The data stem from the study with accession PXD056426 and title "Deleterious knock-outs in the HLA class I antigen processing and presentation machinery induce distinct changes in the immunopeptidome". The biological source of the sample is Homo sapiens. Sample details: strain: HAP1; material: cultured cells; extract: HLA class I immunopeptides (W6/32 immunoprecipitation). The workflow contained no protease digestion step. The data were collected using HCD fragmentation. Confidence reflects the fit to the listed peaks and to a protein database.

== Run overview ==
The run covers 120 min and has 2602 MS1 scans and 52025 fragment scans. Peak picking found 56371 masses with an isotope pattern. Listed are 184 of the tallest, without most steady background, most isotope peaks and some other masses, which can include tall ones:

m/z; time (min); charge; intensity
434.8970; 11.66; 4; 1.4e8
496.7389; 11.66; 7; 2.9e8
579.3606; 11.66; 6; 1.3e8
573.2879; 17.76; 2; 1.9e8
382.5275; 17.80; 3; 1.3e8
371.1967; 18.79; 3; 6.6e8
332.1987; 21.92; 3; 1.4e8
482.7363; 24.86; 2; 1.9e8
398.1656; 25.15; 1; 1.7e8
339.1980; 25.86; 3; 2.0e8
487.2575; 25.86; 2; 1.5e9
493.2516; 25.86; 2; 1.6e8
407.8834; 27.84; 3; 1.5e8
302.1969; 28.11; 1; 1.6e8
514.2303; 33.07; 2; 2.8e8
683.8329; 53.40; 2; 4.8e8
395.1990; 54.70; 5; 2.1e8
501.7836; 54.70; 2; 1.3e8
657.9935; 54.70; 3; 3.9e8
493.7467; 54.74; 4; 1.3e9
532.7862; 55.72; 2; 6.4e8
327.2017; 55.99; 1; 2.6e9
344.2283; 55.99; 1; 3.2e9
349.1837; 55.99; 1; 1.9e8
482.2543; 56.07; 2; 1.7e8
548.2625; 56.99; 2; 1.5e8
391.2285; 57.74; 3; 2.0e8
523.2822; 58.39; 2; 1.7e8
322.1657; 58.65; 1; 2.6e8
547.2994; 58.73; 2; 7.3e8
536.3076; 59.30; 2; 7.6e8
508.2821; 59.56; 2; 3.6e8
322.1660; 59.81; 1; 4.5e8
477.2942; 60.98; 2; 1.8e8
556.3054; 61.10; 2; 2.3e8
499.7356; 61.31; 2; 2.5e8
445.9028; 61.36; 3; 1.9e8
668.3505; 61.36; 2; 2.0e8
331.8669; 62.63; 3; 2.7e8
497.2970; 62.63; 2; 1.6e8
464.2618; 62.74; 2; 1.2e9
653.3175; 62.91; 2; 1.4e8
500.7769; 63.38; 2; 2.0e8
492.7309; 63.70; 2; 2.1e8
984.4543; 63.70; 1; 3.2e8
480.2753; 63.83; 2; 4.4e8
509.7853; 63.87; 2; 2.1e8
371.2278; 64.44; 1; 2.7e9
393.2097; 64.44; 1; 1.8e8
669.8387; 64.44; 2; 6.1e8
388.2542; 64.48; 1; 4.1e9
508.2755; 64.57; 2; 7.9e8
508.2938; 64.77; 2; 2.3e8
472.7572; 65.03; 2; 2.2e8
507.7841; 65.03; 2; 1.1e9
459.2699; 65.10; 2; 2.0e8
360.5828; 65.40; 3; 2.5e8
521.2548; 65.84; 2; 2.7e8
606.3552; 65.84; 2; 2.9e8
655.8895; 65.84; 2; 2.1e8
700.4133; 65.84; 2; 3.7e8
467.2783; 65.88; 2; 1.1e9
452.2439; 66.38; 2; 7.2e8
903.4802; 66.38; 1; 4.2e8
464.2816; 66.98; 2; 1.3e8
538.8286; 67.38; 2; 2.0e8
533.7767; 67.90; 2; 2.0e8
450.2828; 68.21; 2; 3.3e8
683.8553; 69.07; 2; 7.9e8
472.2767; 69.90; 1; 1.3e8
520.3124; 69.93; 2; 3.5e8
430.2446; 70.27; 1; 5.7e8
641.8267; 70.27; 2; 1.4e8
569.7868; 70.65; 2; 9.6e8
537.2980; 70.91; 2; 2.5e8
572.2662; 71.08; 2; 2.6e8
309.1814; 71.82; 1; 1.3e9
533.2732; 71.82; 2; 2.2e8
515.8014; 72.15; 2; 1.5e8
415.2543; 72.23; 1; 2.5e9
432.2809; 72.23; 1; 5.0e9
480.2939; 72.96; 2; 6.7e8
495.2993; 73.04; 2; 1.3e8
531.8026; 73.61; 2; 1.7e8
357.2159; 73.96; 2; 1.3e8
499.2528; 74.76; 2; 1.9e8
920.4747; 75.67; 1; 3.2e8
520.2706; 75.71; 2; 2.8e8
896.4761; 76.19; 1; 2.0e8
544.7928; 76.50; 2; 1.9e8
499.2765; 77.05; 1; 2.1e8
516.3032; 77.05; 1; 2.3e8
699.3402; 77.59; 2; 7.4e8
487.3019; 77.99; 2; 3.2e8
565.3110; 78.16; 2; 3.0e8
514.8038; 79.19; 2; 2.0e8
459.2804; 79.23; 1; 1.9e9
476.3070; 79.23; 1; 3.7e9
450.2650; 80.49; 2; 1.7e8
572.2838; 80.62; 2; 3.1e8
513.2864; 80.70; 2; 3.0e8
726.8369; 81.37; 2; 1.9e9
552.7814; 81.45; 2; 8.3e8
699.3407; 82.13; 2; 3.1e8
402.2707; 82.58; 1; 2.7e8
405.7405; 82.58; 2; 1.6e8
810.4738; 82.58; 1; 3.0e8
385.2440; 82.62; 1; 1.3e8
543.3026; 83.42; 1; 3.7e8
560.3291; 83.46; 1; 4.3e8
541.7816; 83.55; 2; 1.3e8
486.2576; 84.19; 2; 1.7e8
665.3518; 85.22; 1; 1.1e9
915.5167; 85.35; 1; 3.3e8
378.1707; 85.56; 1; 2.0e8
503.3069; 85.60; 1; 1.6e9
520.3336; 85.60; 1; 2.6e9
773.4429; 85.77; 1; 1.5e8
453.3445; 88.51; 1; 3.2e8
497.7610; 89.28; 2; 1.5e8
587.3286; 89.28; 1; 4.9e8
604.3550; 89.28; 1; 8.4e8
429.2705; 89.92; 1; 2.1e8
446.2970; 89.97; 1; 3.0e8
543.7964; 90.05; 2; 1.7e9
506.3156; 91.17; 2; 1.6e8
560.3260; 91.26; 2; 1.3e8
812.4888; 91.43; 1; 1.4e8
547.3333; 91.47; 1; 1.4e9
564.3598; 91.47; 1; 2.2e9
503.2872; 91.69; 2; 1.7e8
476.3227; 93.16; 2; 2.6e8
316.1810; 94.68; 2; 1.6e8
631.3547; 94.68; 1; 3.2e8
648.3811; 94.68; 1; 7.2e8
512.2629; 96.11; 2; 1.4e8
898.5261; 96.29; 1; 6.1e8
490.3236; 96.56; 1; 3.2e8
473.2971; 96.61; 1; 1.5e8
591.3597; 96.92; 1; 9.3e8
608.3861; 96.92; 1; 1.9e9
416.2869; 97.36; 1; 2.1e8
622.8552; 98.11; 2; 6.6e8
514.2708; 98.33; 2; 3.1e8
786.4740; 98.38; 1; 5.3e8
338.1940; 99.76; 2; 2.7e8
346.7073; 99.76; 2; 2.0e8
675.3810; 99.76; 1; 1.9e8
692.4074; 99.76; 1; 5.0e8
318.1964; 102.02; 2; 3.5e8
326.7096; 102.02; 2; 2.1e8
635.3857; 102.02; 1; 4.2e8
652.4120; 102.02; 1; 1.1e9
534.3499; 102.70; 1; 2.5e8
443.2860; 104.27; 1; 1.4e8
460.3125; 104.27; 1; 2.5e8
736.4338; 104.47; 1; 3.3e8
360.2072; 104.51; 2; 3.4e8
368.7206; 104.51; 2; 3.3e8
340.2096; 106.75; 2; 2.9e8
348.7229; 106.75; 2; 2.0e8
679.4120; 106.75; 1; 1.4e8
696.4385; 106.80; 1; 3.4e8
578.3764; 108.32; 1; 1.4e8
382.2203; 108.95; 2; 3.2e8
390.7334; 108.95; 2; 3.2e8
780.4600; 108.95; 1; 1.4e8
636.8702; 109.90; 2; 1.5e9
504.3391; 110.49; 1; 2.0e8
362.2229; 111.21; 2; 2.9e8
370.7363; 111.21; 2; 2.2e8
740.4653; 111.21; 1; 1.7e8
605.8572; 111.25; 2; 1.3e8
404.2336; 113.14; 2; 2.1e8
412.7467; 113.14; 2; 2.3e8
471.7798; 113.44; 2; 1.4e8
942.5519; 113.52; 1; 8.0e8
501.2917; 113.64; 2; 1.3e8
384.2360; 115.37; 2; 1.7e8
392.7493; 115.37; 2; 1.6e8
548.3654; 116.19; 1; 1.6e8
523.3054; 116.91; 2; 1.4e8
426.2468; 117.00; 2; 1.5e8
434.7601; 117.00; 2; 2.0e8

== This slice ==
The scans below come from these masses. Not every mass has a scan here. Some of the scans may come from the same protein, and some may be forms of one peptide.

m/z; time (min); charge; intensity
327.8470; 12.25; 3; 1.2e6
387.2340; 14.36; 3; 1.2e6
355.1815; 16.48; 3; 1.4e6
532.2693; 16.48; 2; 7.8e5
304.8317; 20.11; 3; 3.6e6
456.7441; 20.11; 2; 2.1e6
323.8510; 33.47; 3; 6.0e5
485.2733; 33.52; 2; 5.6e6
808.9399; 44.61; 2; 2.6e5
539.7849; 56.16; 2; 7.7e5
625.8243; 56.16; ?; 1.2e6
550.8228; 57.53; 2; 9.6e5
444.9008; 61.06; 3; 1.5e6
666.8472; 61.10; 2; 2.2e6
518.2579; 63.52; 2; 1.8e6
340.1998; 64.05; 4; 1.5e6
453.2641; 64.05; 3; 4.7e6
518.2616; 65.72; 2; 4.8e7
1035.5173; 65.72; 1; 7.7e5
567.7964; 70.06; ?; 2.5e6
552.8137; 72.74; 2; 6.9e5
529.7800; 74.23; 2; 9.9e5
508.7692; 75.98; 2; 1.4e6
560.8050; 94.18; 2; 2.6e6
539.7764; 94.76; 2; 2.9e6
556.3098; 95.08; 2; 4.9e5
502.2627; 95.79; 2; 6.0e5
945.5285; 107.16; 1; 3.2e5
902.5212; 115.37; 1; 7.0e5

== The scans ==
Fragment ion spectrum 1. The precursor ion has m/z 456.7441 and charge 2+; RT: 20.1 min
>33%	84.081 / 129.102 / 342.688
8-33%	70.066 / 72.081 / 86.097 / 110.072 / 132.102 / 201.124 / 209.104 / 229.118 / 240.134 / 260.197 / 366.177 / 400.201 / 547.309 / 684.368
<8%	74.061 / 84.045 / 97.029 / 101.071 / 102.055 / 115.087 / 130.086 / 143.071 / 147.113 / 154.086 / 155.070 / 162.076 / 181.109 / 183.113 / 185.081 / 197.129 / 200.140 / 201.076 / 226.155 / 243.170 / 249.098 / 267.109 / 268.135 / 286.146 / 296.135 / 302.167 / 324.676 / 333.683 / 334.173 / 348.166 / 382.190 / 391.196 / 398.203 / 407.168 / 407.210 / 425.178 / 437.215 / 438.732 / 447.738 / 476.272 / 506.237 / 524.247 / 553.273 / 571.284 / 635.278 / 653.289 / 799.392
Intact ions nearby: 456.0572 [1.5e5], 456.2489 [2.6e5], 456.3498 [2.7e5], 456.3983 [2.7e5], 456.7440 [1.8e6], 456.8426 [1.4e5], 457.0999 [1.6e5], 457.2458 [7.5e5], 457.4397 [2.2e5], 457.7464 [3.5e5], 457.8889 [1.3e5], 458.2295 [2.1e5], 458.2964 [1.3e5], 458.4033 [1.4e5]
Fragment ions:
132.102: y1
260.197: y2
476.272: y4
547.309: y5
684.368: y6
342.688: y6++
407.210: y7++
229.118: b2
366.177: b3
437.215: b4
524.247: b5
653.289: b6
391.196: b7++
243.170: y2-NH3
333.683: y6-H2O++
334.173: y6-NH3++
398.203: y7-H2O++
348.166: b3-H2O
506.237: b5-H2O
635.278: b6-H2O
382.190: b7-H2O++
201.124: a2
447.738: precursor-H2O++
181.109: int(HA-CO)
209.104: int(HA)
249.098: int(EH-H2O)
267.109: int(EH)
296.135: int(HAS)
425.178: int(EHAS)
72.081: imm. V
84.045: imm. E-H2O
84.081: imm. K-NH3
86.097: imm. L/I
102.055: imm. E
110.072: imm. H
Candidate peptides:
#1 VEHASEKL (confidence 0.99)
Source protein: Mitofusin-2 (MFN2, O95140)

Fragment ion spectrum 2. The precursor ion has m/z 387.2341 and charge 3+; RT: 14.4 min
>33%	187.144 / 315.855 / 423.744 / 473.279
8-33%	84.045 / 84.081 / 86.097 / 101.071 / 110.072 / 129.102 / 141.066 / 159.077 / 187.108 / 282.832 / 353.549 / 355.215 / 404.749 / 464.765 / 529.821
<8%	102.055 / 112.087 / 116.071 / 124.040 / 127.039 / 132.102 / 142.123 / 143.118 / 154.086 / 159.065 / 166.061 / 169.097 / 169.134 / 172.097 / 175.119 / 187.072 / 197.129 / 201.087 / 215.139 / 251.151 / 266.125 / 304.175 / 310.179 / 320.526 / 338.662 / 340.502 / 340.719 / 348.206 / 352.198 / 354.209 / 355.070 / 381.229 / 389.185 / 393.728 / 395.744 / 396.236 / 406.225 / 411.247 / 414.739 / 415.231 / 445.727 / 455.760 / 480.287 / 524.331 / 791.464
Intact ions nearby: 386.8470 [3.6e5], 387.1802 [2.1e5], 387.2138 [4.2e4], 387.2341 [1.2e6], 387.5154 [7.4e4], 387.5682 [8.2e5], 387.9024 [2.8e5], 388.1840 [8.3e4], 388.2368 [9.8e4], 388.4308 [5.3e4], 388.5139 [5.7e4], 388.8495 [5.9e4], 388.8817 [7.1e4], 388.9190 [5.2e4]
Fragment ions:
411.247: y3
524.331: y4
340.719: y5++
404.749: y6++
473.279: y7++
315.855: y7+++
529.821: y8++
353.549: y8+++
215.139: b2
352.198: b3
791.464: y6-NH3
396.236: y6-NH3++
464.765: y7-NH3++
197.129: b2-H2O
187.144: a2
381.229: precursor-H2O+++
251.151: int(LH)
266.125: int(HQ)
84.045: imm. Q-NH3
86.097: imm. L/I
101.071: imm. Q
110.072: imm. H
112.087: imm. R-NH3
Candidate peptides:
#1 TLHQRIHRV (confidence 0.99)
Source protein: Zinc finger protein 777 (ZNF777, Q9ULD5)

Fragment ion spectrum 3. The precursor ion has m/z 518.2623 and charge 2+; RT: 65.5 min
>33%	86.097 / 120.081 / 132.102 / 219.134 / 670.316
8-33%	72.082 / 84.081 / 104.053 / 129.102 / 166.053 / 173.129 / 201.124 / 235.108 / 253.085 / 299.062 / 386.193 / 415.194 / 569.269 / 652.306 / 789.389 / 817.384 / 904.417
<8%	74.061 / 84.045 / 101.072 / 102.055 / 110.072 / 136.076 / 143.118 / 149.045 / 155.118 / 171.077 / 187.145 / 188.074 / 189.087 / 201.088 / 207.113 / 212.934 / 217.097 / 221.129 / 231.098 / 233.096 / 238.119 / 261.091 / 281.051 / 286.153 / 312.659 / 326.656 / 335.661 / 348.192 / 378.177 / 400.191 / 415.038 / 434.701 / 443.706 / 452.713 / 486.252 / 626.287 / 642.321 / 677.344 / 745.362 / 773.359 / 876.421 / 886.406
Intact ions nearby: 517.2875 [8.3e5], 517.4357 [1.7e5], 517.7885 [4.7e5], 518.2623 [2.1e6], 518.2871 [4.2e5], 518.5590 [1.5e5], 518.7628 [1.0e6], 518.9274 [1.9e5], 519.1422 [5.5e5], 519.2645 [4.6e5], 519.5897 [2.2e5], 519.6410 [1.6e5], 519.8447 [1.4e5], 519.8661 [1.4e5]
Fragment ions:
132.102: y1
219.134: y2
286.153: b2
415.194: b3
569.269: b5
670.316: b6
335.661: b6++
817.384: b7
904.417: b8
452.713: b8++
201.124: y2-H2O
348.192: y3-H2O
652.306: b6-H2O
326.656: b6-H2O++
400.191: b7-H2O++
886.406: b8-H2O
443.706: b8-H2O++
642.321: a6
789.389: a7
876.421: a8
207.113: int(FS-CO)
217.097: int(FS-H2O)
235.108: int(FS)
74.061: imm. T
84.045: imm. E-H2O
86.097: imm. L/I
102.055: imm. E
120.081: imm. F
Candidate peptides:
#1 REEPGTFSI (confidence 0.99)
Source protein: Pleckstrin homology domain-containing family J member 1 (PLEKHJ1, Q9NW61)

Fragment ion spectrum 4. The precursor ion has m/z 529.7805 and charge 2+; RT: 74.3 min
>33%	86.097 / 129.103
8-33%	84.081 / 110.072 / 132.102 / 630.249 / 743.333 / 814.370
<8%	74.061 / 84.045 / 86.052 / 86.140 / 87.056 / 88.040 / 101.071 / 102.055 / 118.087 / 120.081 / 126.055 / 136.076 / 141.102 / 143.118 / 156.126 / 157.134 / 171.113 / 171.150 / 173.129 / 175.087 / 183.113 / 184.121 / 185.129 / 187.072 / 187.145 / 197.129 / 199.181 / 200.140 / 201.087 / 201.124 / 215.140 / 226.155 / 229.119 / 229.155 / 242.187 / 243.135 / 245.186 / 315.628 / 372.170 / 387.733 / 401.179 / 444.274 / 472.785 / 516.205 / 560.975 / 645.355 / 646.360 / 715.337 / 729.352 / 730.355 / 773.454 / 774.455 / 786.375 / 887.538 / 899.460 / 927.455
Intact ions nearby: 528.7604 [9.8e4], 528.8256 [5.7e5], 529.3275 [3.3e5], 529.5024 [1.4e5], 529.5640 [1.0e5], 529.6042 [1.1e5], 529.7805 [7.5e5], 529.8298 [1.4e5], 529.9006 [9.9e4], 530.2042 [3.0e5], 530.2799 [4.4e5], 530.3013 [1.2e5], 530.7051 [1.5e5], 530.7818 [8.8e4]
Fragment ions:
132.102: y1
245.186: y2
401.179: b3
516.205: b4
630.249: b5
315.628: b5++
743.333: b6
372.170: b6++
814.370: b7
927.455: b8
715.337: a6
786.375: a7
899.460: a8
157.134: int(IA-CO)
185.129: int(IA)
84.045: imm. E-H2O
86.097: imm. L/I
87.056: imm. N
88.040: imm. D
102.055: imm. E
Candidate peptides:
#1 REDDNIAII (confidence 0.99)
Source protein: Integral membrane protein 2A (ITM2A, O43736)

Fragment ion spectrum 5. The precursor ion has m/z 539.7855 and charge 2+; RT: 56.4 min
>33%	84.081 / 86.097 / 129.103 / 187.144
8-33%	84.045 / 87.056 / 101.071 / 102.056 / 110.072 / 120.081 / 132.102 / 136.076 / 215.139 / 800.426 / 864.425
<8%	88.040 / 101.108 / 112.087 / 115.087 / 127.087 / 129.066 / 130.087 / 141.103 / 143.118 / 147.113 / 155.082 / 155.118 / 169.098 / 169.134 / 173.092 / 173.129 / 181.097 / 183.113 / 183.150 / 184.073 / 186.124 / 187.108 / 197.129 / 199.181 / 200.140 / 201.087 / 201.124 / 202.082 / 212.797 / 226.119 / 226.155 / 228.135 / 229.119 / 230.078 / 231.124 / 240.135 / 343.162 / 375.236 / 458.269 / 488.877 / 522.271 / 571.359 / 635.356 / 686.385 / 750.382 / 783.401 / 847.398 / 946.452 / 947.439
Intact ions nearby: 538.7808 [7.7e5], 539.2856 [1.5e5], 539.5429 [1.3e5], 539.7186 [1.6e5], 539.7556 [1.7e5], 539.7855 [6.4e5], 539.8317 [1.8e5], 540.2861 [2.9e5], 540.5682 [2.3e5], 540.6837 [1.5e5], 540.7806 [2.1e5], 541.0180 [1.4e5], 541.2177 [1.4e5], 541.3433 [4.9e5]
Fragment ions:
375.236: y3
522.271: y4
635.356: y5
750.382: y6
864.425: y7
215.139: b2
571.359: y5-CH4SO
686.385: y6-CH4SO
800.426: y7-CH4SO
847.398: y7-NH3
197.129: b2-H2O
187.144: a2
343.162: int(LND)
86.097: imm. L/I
87.056: imm. N
88.040: imm. D
112.087: imm. R-NH3
Candidate peptides:
#1 TLNDIM(+15.99)TRV (confidence 0.99)
Source protein: Nuclear factor related to kappa-B-binding protein (NFRKB, Q6P4R8)

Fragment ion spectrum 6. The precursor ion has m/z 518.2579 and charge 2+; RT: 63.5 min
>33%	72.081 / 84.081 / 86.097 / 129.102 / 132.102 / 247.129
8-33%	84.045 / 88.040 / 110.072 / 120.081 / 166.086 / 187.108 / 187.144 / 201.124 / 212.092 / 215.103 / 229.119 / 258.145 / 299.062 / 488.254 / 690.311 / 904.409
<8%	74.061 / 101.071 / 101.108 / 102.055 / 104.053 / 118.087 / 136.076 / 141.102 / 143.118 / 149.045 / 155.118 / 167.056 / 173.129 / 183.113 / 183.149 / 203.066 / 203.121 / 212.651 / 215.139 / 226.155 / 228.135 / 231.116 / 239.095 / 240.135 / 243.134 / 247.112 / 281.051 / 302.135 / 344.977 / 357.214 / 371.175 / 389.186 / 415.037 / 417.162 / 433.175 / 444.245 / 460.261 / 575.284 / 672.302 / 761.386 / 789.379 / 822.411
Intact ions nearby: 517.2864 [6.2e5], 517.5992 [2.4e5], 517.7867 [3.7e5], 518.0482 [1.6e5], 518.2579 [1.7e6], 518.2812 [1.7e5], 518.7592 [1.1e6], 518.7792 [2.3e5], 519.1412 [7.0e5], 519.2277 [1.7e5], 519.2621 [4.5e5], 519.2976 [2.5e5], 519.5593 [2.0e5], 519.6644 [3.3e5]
Fragment ions:
132.102: y1
247.129: y2
258.145: b2
389.186: b3
488.254: b4
575.284: b5
690.311: b6
789.379: b7
904.409: b8
229.119: y2-H2O
240.135: b2-H2O
371.175: b3-H2O
672.302: b6-H2O
101.108: a1
460.261: a4
761.386: a7
187.108: int(VS)
203.066: int(SD)
203.121: int(MV-CO)
215.103: int(DV)
231.116: int(MV)
302.135: int(VSD)
417.162: int(SDVD)
433.175: int(MVSD)
72.081: imm. V
84.045: imm. E-H2O
84.081: imm. K-NH3
86.097: imm. L/I
88.040: imm. D
102.055: imm. E
104.053: imm. M
Candidate peptides:
#1 KEMVSDVDL (confidence 0.99)
Source protein: Leucine-rich repeat-containing protein 40 (LRRC40, Q9H9A6)

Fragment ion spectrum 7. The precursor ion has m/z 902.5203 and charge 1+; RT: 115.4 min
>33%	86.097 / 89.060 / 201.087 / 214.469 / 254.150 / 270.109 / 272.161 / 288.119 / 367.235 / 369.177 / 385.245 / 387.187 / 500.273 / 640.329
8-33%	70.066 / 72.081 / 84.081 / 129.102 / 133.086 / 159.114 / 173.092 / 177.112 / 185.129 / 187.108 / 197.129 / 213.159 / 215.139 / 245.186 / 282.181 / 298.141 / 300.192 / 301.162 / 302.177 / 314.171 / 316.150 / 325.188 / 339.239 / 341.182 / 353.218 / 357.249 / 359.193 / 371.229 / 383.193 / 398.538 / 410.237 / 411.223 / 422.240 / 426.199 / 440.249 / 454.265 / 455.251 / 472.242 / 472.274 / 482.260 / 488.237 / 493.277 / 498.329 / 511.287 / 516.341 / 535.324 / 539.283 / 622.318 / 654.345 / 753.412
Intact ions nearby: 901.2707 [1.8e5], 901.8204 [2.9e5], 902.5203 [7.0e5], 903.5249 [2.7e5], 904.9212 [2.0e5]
Fragment ions:
245.186: y2
516.341: y5
201.087: b2
288.119: b3
387.187: b4
500.273: b5
385.245: y4-H2O
498.329: y5-H2O
369.177: b4-H2O
482.260: b5-H2O
539.283: b6-H2O
640.329: b7-H2O
753.412: b8-H2O
173.092: a2
359.193: a4
472.274: a5
254.150: int(LGT-H2O)
272.161: int(LGT)
282.181: int(SVL-H2O)
298.141: int(ESV-H2O)
300.192: int(SVL)
316.150: int(ESV)
371.229: int(VLGT)
72.081: imm. V
86.097: imm. L/I
Candidate peptides:
#1 AESVLGTLL (confidence 0.99)
Source protein: Dual specificity protein phosphatase 9 (DUSP9, Q99956)

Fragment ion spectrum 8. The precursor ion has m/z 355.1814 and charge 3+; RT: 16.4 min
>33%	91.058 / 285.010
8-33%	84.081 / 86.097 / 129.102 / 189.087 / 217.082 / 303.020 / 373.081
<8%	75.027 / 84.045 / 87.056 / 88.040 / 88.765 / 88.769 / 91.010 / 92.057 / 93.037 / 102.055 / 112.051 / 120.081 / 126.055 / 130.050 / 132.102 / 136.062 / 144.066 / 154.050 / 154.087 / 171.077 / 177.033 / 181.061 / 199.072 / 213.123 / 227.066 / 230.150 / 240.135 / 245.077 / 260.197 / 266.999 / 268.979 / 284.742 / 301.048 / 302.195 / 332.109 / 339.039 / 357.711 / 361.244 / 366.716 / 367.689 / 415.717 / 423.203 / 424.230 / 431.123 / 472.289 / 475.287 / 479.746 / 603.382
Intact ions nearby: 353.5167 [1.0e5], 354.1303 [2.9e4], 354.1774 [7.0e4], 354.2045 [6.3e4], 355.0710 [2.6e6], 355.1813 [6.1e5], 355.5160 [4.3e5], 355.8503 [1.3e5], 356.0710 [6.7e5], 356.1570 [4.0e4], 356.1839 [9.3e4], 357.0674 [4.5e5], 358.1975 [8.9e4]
Fragment ions:
132.102: y1
260.197: y2
361.244: y3
475.287: y4
603.382: y5
302.195: y5++
366.716: y6++
424.230: y7++
217.082: b2
332.109: b3
357.711: y6-H2O++
415.717: y7-NH3++
479.746: y8-H2O++
199.072: b2-H2O
189.087: a2
84.045: imm. E-H2O
84.081: imm. K-NH3
86.097: imm. L/I
87.056: imm. N
88.040: imm. D
102.055: imm. E
Candidate peptides:
#1 SEDEKNTKL (confidence 0.99)
Source protein: E3 ubiquitin-protein ligase HECTD1 (HECTD1, Q9ULT8)

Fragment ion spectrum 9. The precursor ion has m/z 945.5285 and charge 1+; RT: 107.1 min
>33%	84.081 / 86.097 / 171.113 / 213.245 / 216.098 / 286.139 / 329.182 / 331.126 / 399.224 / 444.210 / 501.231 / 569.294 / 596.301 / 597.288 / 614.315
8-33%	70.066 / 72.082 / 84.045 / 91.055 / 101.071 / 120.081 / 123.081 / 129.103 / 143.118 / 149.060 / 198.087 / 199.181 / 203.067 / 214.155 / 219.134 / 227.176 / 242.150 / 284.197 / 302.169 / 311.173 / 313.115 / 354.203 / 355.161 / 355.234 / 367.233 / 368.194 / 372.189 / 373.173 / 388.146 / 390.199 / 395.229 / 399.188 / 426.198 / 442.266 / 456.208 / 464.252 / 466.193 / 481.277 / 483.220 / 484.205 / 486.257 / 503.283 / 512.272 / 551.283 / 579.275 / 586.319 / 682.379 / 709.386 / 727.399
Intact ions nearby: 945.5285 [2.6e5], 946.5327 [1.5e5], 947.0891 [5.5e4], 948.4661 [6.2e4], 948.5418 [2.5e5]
Fragment ions:
219.134: y2
171.113: b2
286.139: b3
373.173: b4
501.231: b5
614.315: b6
727.399: b7
355.161: b4-H2O
483.220: b5-H2O
484.205: b5-NH3
596.301: b6-H2O
597.288: b6-NH3
709.386: b7-H2O
143.118: a2
586.319: a6
311.173: int(SQL-H2O)
313.115: int(DSQ-H2O)
329.182: int(SQL)
331.126: int(DSQ)
355.234: int(QLI)
442.266: int(SQLI)
444.210: int(LDSQ)
84.045: imm. Q-NH3
86.097: imm. L/I
101.071: imm. Q
Candidate peptides:
#1 GLDSQLISL (confidence 0.95)
Source protein: REST corepressor 2 (RCOR2, Q8IZ40)

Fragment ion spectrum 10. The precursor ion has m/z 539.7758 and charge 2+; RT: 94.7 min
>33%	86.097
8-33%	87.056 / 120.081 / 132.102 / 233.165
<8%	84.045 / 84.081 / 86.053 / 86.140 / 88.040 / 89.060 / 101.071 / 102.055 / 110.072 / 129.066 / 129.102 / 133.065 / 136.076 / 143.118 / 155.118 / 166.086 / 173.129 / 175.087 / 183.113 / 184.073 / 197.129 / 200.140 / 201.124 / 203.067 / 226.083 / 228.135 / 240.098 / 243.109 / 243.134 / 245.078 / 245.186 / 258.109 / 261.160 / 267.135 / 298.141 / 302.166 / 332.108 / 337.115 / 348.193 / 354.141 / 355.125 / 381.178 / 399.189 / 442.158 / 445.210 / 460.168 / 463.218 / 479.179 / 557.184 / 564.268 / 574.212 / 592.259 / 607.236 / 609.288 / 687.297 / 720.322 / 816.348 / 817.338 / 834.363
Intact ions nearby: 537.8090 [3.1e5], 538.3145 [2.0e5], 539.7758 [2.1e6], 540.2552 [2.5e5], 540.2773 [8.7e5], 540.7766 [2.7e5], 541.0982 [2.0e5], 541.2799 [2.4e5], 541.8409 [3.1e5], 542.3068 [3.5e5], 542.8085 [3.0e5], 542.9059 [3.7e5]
Fragment ions:
132.102: y1
245.186: y2
261.160: b2
348.193: b3
463.218: b4
592.259: b5
720.322: b6
834.363: b7
445.210: b4-H2O
816.348: b7-H2O
817.338: b7-NH3
233.165: a2
564.268: a5
173.129: int(LS-CO)
183.113: int(LS-H2O)
200.140: int(NI-CO)
201.124: int(LS)
203.067: int(SD)
228.135: int(NI)
240.098: int(EQ-H2O)
243.109: int(QN)
245.078: int(DE)
258.109: int(EQ)
332.108: int(SDE)
460.168: int(SDEQ)
84.045: imm. E-H2O
86.097: imm. L/I
87.056: imm. N
88.040: imm. D
101.071: imm. Q
102.055: imm. E
120.081: imm. F
Candidate peptides:
#1 FLSDEQNIL (confidence 0.98)
Source protein: Homeobox protein cut-like 1 (CUX1, P39880)

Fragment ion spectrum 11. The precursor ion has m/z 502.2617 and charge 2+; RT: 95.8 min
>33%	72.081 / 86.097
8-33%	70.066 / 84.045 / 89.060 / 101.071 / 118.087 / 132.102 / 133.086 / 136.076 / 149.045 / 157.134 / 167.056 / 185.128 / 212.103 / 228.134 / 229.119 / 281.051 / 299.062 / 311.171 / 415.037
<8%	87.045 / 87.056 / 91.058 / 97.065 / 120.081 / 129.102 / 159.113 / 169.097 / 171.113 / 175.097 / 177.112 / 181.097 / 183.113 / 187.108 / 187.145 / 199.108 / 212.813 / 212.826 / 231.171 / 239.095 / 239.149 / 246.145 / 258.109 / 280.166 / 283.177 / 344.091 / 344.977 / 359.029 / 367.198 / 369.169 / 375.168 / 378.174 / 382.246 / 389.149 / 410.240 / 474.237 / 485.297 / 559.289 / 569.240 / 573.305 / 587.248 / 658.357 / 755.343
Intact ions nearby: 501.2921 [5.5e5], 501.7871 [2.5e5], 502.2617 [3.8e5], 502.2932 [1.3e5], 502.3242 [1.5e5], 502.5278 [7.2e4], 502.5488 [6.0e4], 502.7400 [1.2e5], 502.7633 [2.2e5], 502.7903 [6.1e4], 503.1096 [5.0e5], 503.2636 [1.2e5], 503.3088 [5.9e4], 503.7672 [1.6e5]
Fragment ions:
132.102: y1
231.171: y2
258.109: b2
389.149: b3
587.248: b5
569.240: b5-H2O
755.343: b7-H2O
101.071: a1
70.066: imm. P
72.081: imm. V
84.045: imm. E-H2O
86.097: imm. L/I
Candidate peptides:
#1 QEMPTVSVL (confidence 0.95)
Source protein: Protein PAT1 homolog 1 (PATL1, Q86TB9)

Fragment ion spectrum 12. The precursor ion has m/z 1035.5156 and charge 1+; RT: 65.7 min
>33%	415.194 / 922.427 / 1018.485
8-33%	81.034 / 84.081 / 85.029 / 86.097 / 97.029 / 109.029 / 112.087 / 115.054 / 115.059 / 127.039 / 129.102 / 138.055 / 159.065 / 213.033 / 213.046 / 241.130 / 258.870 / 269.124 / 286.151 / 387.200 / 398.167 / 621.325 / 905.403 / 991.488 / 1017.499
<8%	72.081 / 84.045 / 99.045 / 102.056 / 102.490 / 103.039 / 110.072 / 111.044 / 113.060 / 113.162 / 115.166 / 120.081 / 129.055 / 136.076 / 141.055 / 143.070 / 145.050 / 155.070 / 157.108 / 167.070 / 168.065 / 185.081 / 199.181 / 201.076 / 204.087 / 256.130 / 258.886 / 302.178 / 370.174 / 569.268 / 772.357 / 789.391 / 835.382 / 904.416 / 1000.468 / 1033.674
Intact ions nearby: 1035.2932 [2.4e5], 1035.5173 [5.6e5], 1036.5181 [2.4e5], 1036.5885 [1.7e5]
Same neutral mass as scan 3, in a different charge state and at about the same time. The peaks in common include that scan's b2, b3, b5 and b8.
Fragment ions:
621.325: y6
286.151: b2
415.194: b3
569.268: b5
904.416: b8
387.200: a3
1017.499: precursor-H2O
1018.485: precursor-NH3
256.130: int(PGT)
84.045: imm. E-H2O
86.097: imm. L/I
102.056: imm. E
112.087: imm. R-NH3
120.081: imm. F
Candidate peptides:
#1 REEPGTFSI (confidence 0.99)
Source protein: Pleckstrin homology domain-containing family J member 1 (PLEKHJ1, Q9NW61)

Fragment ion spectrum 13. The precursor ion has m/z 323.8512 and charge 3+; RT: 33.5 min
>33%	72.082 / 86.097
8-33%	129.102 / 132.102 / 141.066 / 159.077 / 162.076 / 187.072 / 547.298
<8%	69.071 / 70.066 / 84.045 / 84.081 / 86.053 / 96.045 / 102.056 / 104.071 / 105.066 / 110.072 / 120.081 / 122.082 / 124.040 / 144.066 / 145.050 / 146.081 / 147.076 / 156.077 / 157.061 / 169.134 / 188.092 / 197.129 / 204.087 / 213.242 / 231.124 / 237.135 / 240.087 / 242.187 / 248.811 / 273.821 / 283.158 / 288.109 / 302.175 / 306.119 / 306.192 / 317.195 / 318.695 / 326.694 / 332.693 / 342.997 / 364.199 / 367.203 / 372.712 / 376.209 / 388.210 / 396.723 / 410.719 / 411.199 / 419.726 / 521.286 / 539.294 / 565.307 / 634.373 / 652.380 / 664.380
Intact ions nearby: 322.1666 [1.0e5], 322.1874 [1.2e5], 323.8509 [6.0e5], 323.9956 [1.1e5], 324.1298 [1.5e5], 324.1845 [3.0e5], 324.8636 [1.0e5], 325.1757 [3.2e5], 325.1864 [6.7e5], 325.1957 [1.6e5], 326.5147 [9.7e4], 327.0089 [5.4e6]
Fragment ions:
132.102: y1
187.072: b2
565.307: b5
283.158: b5++
664.380: b6
332.693: b6++
376.209: b7++
419.726: b8++
652.380: y6-H2O
326.694: y6-H2O++
547.298: b5-H2O
367.203: b7-H2O++
410.719: b8-H2O++
159.077: a2
237.135: int(HV)
242.187: int(IK)
411.199: int(HVSS)
72.082: imm. V
84.045: imm. E-H2O
84.081: imm. K-NH3
86.097: imm. L/I
102.056: imm. E
110.072: imm. H
Candidate peptides:
#1 GEIKHVSSL (confidence 0.98)
Source protein: Cytospin-B (SPECC1, Q5M775)

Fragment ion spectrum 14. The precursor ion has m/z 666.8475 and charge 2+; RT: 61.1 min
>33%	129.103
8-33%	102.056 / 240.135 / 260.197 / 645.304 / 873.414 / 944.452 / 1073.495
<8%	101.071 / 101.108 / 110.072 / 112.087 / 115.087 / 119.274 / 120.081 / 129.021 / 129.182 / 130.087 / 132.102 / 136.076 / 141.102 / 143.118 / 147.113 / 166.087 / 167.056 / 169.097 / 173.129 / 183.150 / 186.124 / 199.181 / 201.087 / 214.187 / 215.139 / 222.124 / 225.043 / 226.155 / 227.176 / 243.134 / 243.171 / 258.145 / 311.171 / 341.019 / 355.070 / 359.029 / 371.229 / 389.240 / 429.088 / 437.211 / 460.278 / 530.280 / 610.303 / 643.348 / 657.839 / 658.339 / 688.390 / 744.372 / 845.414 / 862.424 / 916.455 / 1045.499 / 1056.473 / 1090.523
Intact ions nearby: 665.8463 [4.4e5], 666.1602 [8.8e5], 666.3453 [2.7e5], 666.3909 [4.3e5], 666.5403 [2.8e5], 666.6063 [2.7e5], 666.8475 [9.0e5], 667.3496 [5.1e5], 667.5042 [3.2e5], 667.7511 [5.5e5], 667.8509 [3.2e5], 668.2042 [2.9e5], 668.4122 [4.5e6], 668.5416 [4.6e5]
Fragment ions:
132.102: y1
260.197: y2
389.240: y3
460.278: y4
688.390: y6
530.280: b4
645.304: b5
744.372: b6
873.414: b7
437.211: b7++
944.452: b8
1073.495: b9
243.171: y2-NH3
371.229: y3-H2O
1056.473: b9-NH3
916.455: a8
1045.499: a9
657.839: precursor-H2O++
658.339: precursor-NH3++
101.108: imm. K
102.056: imm. E
112.087: imm. R-NH3
Candidate peptides:
#1 RLMEDVEAEKL (confidence 0.99)
Source protein: Inactive glycosyltransferase 25 family member 3 (CERCAM, Q5T4B2)

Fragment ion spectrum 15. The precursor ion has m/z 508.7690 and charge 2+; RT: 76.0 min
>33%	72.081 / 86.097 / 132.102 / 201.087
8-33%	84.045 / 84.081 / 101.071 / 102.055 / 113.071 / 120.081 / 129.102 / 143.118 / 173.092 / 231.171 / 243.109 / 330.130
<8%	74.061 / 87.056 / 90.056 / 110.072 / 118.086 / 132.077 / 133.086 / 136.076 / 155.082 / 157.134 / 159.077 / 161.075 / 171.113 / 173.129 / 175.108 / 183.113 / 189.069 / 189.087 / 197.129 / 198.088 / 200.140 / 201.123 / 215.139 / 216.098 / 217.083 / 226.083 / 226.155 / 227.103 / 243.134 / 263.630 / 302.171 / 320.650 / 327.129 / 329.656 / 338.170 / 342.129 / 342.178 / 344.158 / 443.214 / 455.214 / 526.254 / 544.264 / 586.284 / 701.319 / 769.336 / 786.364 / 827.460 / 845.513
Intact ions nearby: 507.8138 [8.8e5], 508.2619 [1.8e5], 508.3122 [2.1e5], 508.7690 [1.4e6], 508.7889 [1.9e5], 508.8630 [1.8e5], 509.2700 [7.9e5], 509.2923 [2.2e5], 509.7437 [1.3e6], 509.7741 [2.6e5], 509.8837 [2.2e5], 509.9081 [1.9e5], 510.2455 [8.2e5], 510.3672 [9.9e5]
Fragment ions:
132.102: y1
231.171: y2
201.087: b2
330.130: b3
443.214: b4
544.264: b5
786.364: b7
526.254: b5-H2O
769.336: b7-NH3
173.092: a2
197.129: int(LT-H2O)
198.088: int(TN-H2O)
215.139: int(LT)
216.098: int(TN)
243.109: int(NQ)
243.134: int(EL)
342.178: int(NQV)
344.158: int(TNQ)
72.081: imm. V
74.061: imm. T
84.045: imm. E-H2O
86.097: imm. L/I
87.056: imm. N
101.071: imm. Q
102.055: imm. E
Candidate peptides:
#1 AEELTNQVL (confidence 0.99)
Source protein: Arf-GAP with Rho-GAP domain, ANK repeat and PH domain-containing protein 3 (ARAP3, Q8WWN8)

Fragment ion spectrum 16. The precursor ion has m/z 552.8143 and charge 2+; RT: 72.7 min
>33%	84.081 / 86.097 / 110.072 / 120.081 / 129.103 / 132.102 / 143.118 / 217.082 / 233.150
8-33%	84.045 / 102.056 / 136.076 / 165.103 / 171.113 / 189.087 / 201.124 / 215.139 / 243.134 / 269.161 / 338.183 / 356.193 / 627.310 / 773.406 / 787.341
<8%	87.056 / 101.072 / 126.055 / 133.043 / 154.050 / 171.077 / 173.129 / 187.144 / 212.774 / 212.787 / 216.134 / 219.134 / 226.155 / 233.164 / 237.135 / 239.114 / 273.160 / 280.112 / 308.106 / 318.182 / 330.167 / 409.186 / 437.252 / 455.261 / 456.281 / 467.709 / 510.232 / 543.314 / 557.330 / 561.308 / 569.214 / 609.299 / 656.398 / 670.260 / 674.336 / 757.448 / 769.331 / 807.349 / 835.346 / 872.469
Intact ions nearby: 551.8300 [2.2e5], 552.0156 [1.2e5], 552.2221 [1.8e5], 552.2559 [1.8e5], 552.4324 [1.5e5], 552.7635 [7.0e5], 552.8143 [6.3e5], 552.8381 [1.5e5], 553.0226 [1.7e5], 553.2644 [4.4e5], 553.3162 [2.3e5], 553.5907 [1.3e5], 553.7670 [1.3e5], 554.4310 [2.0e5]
Fragment ions:
132.102: y1
233.150: y2
217.082: b2
330.167: b3
674.336: b6
773.406: b7
872.469: b8
215.139: y2-H2O
757.448: y7-H2O
189.087: a2
456.281: int(KEVV)
84.045: imm. E-H2O
84.081: imm. K-NH3
86.097: imm. L/I
102.056: imm. E
Candidate peptides:
#1 SELSKEVVTL (confidence 0.99)
Source protein: Progesterone-induced-blocking factor 1 (PIBF1, Q8WXW3)

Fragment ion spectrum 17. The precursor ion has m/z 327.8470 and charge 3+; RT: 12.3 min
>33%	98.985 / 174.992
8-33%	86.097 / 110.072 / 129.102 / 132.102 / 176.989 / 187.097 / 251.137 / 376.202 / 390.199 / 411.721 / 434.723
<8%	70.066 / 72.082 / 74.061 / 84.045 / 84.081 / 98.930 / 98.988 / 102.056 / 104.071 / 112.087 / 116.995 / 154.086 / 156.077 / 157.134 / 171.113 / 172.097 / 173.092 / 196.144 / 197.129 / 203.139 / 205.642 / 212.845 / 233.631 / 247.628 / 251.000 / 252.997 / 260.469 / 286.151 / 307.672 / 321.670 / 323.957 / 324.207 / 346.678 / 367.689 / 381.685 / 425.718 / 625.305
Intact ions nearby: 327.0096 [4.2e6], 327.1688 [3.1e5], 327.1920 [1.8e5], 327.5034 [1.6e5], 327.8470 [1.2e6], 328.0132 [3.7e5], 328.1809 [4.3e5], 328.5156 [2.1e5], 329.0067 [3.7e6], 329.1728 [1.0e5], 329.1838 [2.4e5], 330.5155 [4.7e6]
Fragment ions:
132.102: y1
203.139: y2
286.151: b2
321.670: b5++
390.199: b6++
425.718: b7++
625.305: b5-NH3
381.685: b6-NH3++
84.045: imm. E-H2O
86.097: imm. L/I
102.056: imm. E
110.072: imm. H
112.087: imm. R-NH3
Candidate peptides:
#1 REERAHAL (confidence 0.98)
Source protein: Epsin-1 (EPN1, Q9Y6I3)

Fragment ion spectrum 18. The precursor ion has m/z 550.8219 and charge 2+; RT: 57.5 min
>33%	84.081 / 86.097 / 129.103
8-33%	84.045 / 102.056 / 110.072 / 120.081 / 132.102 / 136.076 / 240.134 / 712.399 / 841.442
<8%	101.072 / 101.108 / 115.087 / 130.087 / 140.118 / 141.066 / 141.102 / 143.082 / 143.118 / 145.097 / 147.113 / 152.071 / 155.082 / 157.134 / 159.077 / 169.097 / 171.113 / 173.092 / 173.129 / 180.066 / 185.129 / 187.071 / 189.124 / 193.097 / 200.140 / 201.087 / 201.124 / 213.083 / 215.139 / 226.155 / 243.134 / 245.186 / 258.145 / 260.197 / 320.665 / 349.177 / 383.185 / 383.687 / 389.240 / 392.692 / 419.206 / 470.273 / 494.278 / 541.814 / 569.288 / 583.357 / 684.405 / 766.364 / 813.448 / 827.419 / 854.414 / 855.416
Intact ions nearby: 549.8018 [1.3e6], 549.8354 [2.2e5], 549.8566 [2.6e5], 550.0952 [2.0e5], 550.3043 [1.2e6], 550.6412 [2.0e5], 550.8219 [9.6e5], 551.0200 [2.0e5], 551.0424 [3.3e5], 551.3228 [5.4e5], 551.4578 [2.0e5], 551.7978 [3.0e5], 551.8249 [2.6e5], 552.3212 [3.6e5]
Fragment ions:
132.102: y1
260.197: y2
389.240: y3
470.273: b4
583.357: b5
712.399: b6
841.442: b7
684.405: a6
813.448: a7
541.814: precursor-H2O++
84.045: imm. E-H2O
84.081: imm. K-NH3
86.097: imm. L/I
101.108: imm. K
102.056: imm. E
Candidate peptides:
#1 RLAELEEKL (confidence 0.40)
#2 RLEALEEKI (confidence 0.35)
More than one peptide fits the precursor and some of the fragments.
Source protein: Protein PAT1 homolog 1 (PATL1, Q86TB9), if the peptide is right

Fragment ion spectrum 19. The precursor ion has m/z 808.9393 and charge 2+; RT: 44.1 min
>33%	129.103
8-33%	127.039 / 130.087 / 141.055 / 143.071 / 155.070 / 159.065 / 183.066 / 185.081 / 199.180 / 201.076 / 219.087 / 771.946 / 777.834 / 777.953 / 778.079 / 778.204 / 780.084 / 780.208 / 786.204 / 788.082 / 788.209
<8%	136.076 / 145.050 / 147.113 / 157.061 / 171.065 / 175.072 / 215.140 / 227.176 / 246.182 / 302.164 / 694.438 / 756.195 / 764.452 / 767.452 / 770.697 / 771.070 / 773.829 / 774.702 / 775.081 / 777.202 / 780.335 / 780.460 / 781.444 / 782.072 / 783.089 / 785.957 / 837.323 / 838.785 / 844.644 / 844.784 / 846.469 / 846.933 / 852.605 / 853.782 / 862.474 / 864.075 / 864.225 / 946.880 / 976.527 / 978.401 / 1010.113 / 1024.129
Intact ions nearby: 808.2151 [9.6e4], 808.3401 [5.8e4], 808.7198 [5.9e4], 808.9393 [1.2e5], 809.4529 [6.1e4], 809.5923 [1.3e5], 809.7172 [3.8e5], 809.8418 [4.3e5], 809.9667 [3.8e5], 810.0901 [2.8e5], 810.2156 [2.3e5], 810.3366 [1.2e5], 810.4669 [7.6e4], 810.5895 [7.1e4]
Fragment ions: none
Candidate peptides: not identified

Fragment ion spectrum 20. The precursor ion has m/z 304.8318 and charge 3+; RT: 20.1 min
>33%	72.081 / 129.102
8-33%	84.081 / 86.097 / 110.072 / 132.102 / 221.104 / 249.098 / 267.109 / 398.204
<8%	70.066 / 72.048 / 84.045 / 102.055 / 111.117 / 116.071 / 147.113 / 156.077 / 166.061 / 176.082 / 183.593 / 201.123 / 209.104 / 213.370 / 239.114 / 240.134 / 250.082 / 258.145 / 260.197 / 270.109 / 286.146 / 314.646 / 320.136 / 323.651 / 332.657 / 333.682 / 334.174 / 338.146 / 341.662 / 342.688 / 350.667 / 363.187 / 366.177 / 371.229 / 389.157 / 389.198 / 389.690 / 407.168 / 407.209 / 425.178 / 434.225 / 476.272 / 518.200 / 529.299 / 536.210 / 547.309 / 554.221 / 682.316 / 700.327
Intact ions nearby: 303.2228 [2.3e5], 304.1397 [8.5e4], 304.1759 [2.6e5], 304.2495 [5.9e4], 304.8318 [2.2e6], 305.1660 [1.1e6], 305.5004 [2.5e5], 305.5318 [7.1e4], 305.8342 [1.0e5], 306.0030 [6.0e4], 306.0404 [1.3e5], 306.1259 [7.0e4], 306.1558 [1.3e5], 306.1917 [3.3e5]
The same neutral mass as scan 1, in a different charge state and at about the same time. Shared peaks include that scan's b3, y1, y2, y4, y5, y6++ and y7++.
Fragment ions:
132.102: y1
260.197: y2
476.272: y4
547.309: y5
342.688: y6++
407.209: y7++
366.177: b3
183.593: b3++
371.229: y3-H2O
529.299: y5-H2O
333.682: y6-H2O++
334.174: y6-NH3++
398.204: y7-H2O++
201.123: a2
209.104: int(HA)
239.114: int(EH-CO)
240.134: int(EK-H2O)
249.098: int(EH-H2O)
258.145: int(EK)
267.109: int(EH)
320.136: int(EHA-H2O)
338.146: int(EHA)
425.178: int(EHAS)
72.081: imm. V
84.045: imm. E-H2O
84.081: imm. K-NH3
86.097: imm. L/I
102.055: imm. E
110.072: imm. H
Candidate peptides:
#1 VEHASEKL (confidence 0.99)
Source protein: Mitofusin-2 (MFN2, O95140)

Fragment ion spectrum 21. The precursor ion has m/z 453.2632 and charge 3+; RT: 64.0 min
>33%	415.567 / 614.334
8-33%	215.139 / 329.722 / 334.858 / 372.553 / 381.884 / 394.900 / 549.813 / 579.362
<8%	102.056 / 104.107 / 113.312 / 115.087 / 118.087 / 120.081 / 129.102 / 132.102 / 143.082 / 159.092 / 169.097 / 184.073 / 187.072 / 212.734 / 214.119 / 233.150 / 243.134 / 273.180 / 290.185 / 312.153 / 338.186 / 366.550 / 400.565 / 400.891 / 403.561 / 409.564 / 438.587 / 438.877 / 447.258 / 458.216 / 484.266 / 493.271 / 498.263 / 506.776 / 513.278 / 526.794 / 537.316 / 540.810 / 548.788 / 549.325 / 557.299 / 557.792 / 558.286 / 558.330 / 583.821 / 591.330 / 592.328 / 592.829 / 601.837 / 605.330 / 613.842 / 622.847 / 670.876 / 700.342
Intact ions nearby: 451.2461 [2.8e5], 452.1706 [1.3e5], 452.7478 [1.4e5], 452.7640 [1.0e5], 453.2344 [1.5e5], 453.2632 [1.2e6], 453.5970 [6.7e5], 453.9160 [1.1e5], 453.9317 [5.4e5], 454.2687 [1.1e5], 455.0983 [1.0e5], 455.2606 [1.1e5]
Fragment ions:
132.102: y1
233.150: y2
329.722: y5++
558.330: y8++
372.553: y8+++
622.847: y9++
415.567: y9+++
243.134: b2
700.342: b5
506.776: b7++
613.842: b9++
549.325: y8-H2O++
549.813: y8-NH3++
614.334: y9-NH3++
498.263: b7-NH3++
605.330: b9-NH3++
215.139: a2
447.258: precursor-H2O+++
458.216: int(WRD)
102.056: imm. E
159.092: imm. W
Candidate peptides:
#1 IEWRDRRITL (confidence 0.99)
Source protein: Fascin (FSCN1, Q16658)

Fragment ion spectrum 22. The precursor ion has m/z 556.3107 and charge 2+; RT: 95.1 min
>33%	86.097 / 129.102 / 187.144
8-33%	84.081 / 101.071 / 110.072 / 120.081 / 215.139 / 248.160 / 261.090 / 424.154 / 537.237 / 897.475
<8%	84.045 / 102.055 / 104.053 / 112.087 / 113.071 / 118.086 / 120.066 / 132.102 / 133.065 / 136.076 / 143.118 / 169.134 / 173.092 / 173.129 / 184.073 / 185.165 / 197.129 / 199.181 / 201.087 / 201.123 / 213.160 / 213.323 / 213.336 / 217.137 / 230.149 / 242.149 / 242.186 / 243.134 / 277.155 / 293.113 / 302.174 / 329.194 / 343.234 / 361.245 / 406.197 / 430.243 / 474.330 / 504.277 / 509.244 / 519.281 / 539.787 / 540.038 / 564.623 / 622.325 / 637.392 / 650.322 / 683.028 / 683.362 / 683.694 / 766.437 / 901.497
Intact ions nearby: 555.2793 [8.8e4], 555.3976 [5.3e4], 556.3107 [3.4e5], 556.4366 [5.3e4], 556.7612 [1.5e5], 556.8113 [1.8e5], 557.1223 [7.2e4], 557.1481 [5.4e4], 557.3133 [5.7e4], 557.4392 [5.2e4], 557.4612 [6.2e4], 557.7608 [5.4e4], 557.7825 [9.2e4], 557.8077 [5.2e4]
Fragment ions:
120.066: y1
248.160: y2
361.245: y3
474.330: y4
637.392: y5
766.437: y6
897.475: y7
215.139: b2
102.055: y1-H2O
230.149: y2-H2O
343.234: y3-H2O
197.129: b2-H2O
187.144: a2
242.186: int(IK)
261.090: int(ME)
277.155: int(YL)
293.113: int(EY)
406.197: int(EYL)
424.154: int(MEY)
519.281: int(EYLI)
537.237: int(LMEY)
84.045: imm. E-H2O
84.081: imm. K-NH3
86.097: imm. L/I
104.053: imm. M
136.076: imm. Y
Candidate peptides:
#1 TLMEYLIKT (confidence 0.99)
Source protein: Epsin-1 (EPN1, Q9Y6I3)

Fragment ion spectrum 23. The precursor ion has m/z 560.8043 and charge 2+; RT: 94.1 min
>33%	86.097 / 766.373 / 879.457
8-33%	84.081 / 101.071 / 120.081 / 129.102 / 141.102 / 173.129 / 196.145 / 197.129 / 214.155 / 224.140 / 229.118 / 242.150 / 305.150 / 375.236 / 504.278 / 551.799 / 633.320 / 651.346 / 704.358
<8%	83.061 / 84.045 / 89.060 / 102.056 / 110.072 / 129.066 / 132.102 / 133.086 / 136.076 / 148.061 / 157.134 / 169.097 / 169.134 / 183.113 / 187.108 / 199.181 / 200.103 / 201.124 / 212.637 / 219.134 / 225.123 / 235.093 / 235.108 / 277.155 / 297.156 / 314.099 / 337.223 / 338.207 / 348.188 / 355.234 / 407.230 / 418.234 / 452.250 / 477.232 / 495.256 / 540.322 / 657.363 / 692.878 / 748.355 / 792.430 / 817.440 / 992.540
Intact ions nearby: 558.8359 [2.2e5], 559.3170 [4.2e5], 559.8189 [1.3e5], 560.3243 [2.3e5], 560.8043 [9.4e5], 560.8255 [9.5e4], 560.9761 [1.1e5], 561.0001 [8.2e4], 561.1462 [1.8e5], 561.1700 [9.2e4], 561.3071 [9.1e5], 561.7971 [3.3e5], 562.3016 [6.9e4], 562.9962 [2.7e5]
Fragment ions:
132.102: y1
219.134: y2
375.236: y3
504.278: y4
651.346: y5
766.373: y6
879.457: y7
992.540: y8
242.150: b2
355.234: b3
495.256: b8++
201.124: y2-H2O
224.140: b2-H2O
225.123: b2-NH3
337.223: b3-H2O
338.207: b3-NH3
452.250: b4-H2O
101.071: a1
214.155: a2
551.799: precursor-H2O++
229.118: int(LD)
84.045: imm. E-H2O
86.097: imm. L/I
102.056: imm. E
120.081: imm. F
Candidate peptides:
#1 QLLDFERSL (confidence 0.99)
Source protein: Dual specificity protein phosphatase 9 (DUSP9, Q99956)

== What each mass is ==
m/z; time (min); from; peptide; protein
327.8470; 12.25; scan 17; REERAHAL; EPN1
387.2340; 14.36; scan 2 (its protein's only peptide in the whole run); TLHQRIHRV; ZNF777 (rests on one peptide)
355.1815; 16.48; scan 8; SEDEKNTKL; HECTD1
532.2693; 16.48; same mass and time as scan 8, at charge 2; SEDEKNTKL; HECTD1
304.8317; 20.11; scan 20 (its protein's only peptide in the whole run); VEHASEKL; MFN2 (rests on one peptide)
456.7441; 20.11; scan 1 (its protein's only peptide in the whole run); VEHASEKL; MFN2 (rests on one peptide)
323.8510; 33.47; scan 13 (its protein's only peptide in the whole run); GEIKHVSSL; SPECC1 (rests on one peptide)
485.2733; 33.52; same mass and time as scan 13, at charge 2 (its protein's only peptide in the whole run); GEIKHVSSL; SPECC1 (rests on one peptide)
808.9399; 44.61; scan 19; unassigned; -
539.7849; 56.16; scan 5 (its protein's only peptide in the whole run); TLNDIM(+15.99)TRV; NFRKB (rests on one peptide)
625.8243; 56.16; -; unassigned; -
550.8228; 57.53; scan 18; RLAELEEKL (only a guess); PATL1, if the peptide is right
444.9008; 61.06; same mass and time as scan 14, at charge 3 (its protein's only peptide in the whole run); RLMEDVEAEKL; CERCAM (rests on one peptide)
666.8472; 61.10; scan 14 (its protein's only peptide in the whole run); RLMEDVEAEKL; CERCAM (rests on one peptide)
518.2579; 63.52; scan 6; KEMVSDVDL; LRRC40
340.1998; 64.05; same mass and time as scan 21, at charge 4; IEWRDRRITL; FSCN1
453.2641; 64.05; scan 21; IEWRDRRITL; FSCN1
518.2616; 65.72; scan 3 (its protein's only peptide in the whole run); REEPGTFSI; PLEKHJ1 (rests on one peptide)
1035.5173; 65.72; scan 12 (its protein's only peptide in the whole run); REEPGTFSI; PLEKHJ1 (rests on one peptide)
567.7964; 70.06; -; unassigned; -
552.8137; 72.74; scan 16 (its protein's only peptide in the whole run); SELSKEVVTL; PIBF1 (rests on one peptide)
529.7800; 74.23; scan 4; REDDNIAII; ITM2A
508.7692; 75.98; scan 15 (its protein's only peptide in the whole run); AEELTNQVL; ARAP3 (rests on one peptide)
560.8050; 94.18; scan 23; QLLDFERSL; DUSP9
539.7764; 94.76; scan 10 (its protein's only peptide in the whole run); FLSDEQNIL; CUX1 (rests on one peptide)
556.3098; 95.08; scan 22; TLMEYLIKT; EPN1
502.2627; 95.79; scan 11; QEMPTVSVL; PATL1
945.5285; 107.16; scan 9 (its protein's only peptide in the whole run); GLDSQLISL; RCOR2 (rests on one peptide)
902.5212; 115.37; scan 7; AESVLGTLL; DUSP9

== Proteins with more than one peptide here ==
- Scans 7 and 23: 2 peptides of Dual specificity protein phosphatase 9 (DUSP9, Q99956). These scans cover residues 102-110 and 336-344 of its 384 residues.
- Scans 17 and 22: 2 peptides of Epsin-1 (EPN1, Q9Y6I3). These scans cover residues 79-87 and 141-148 of its 576 residues.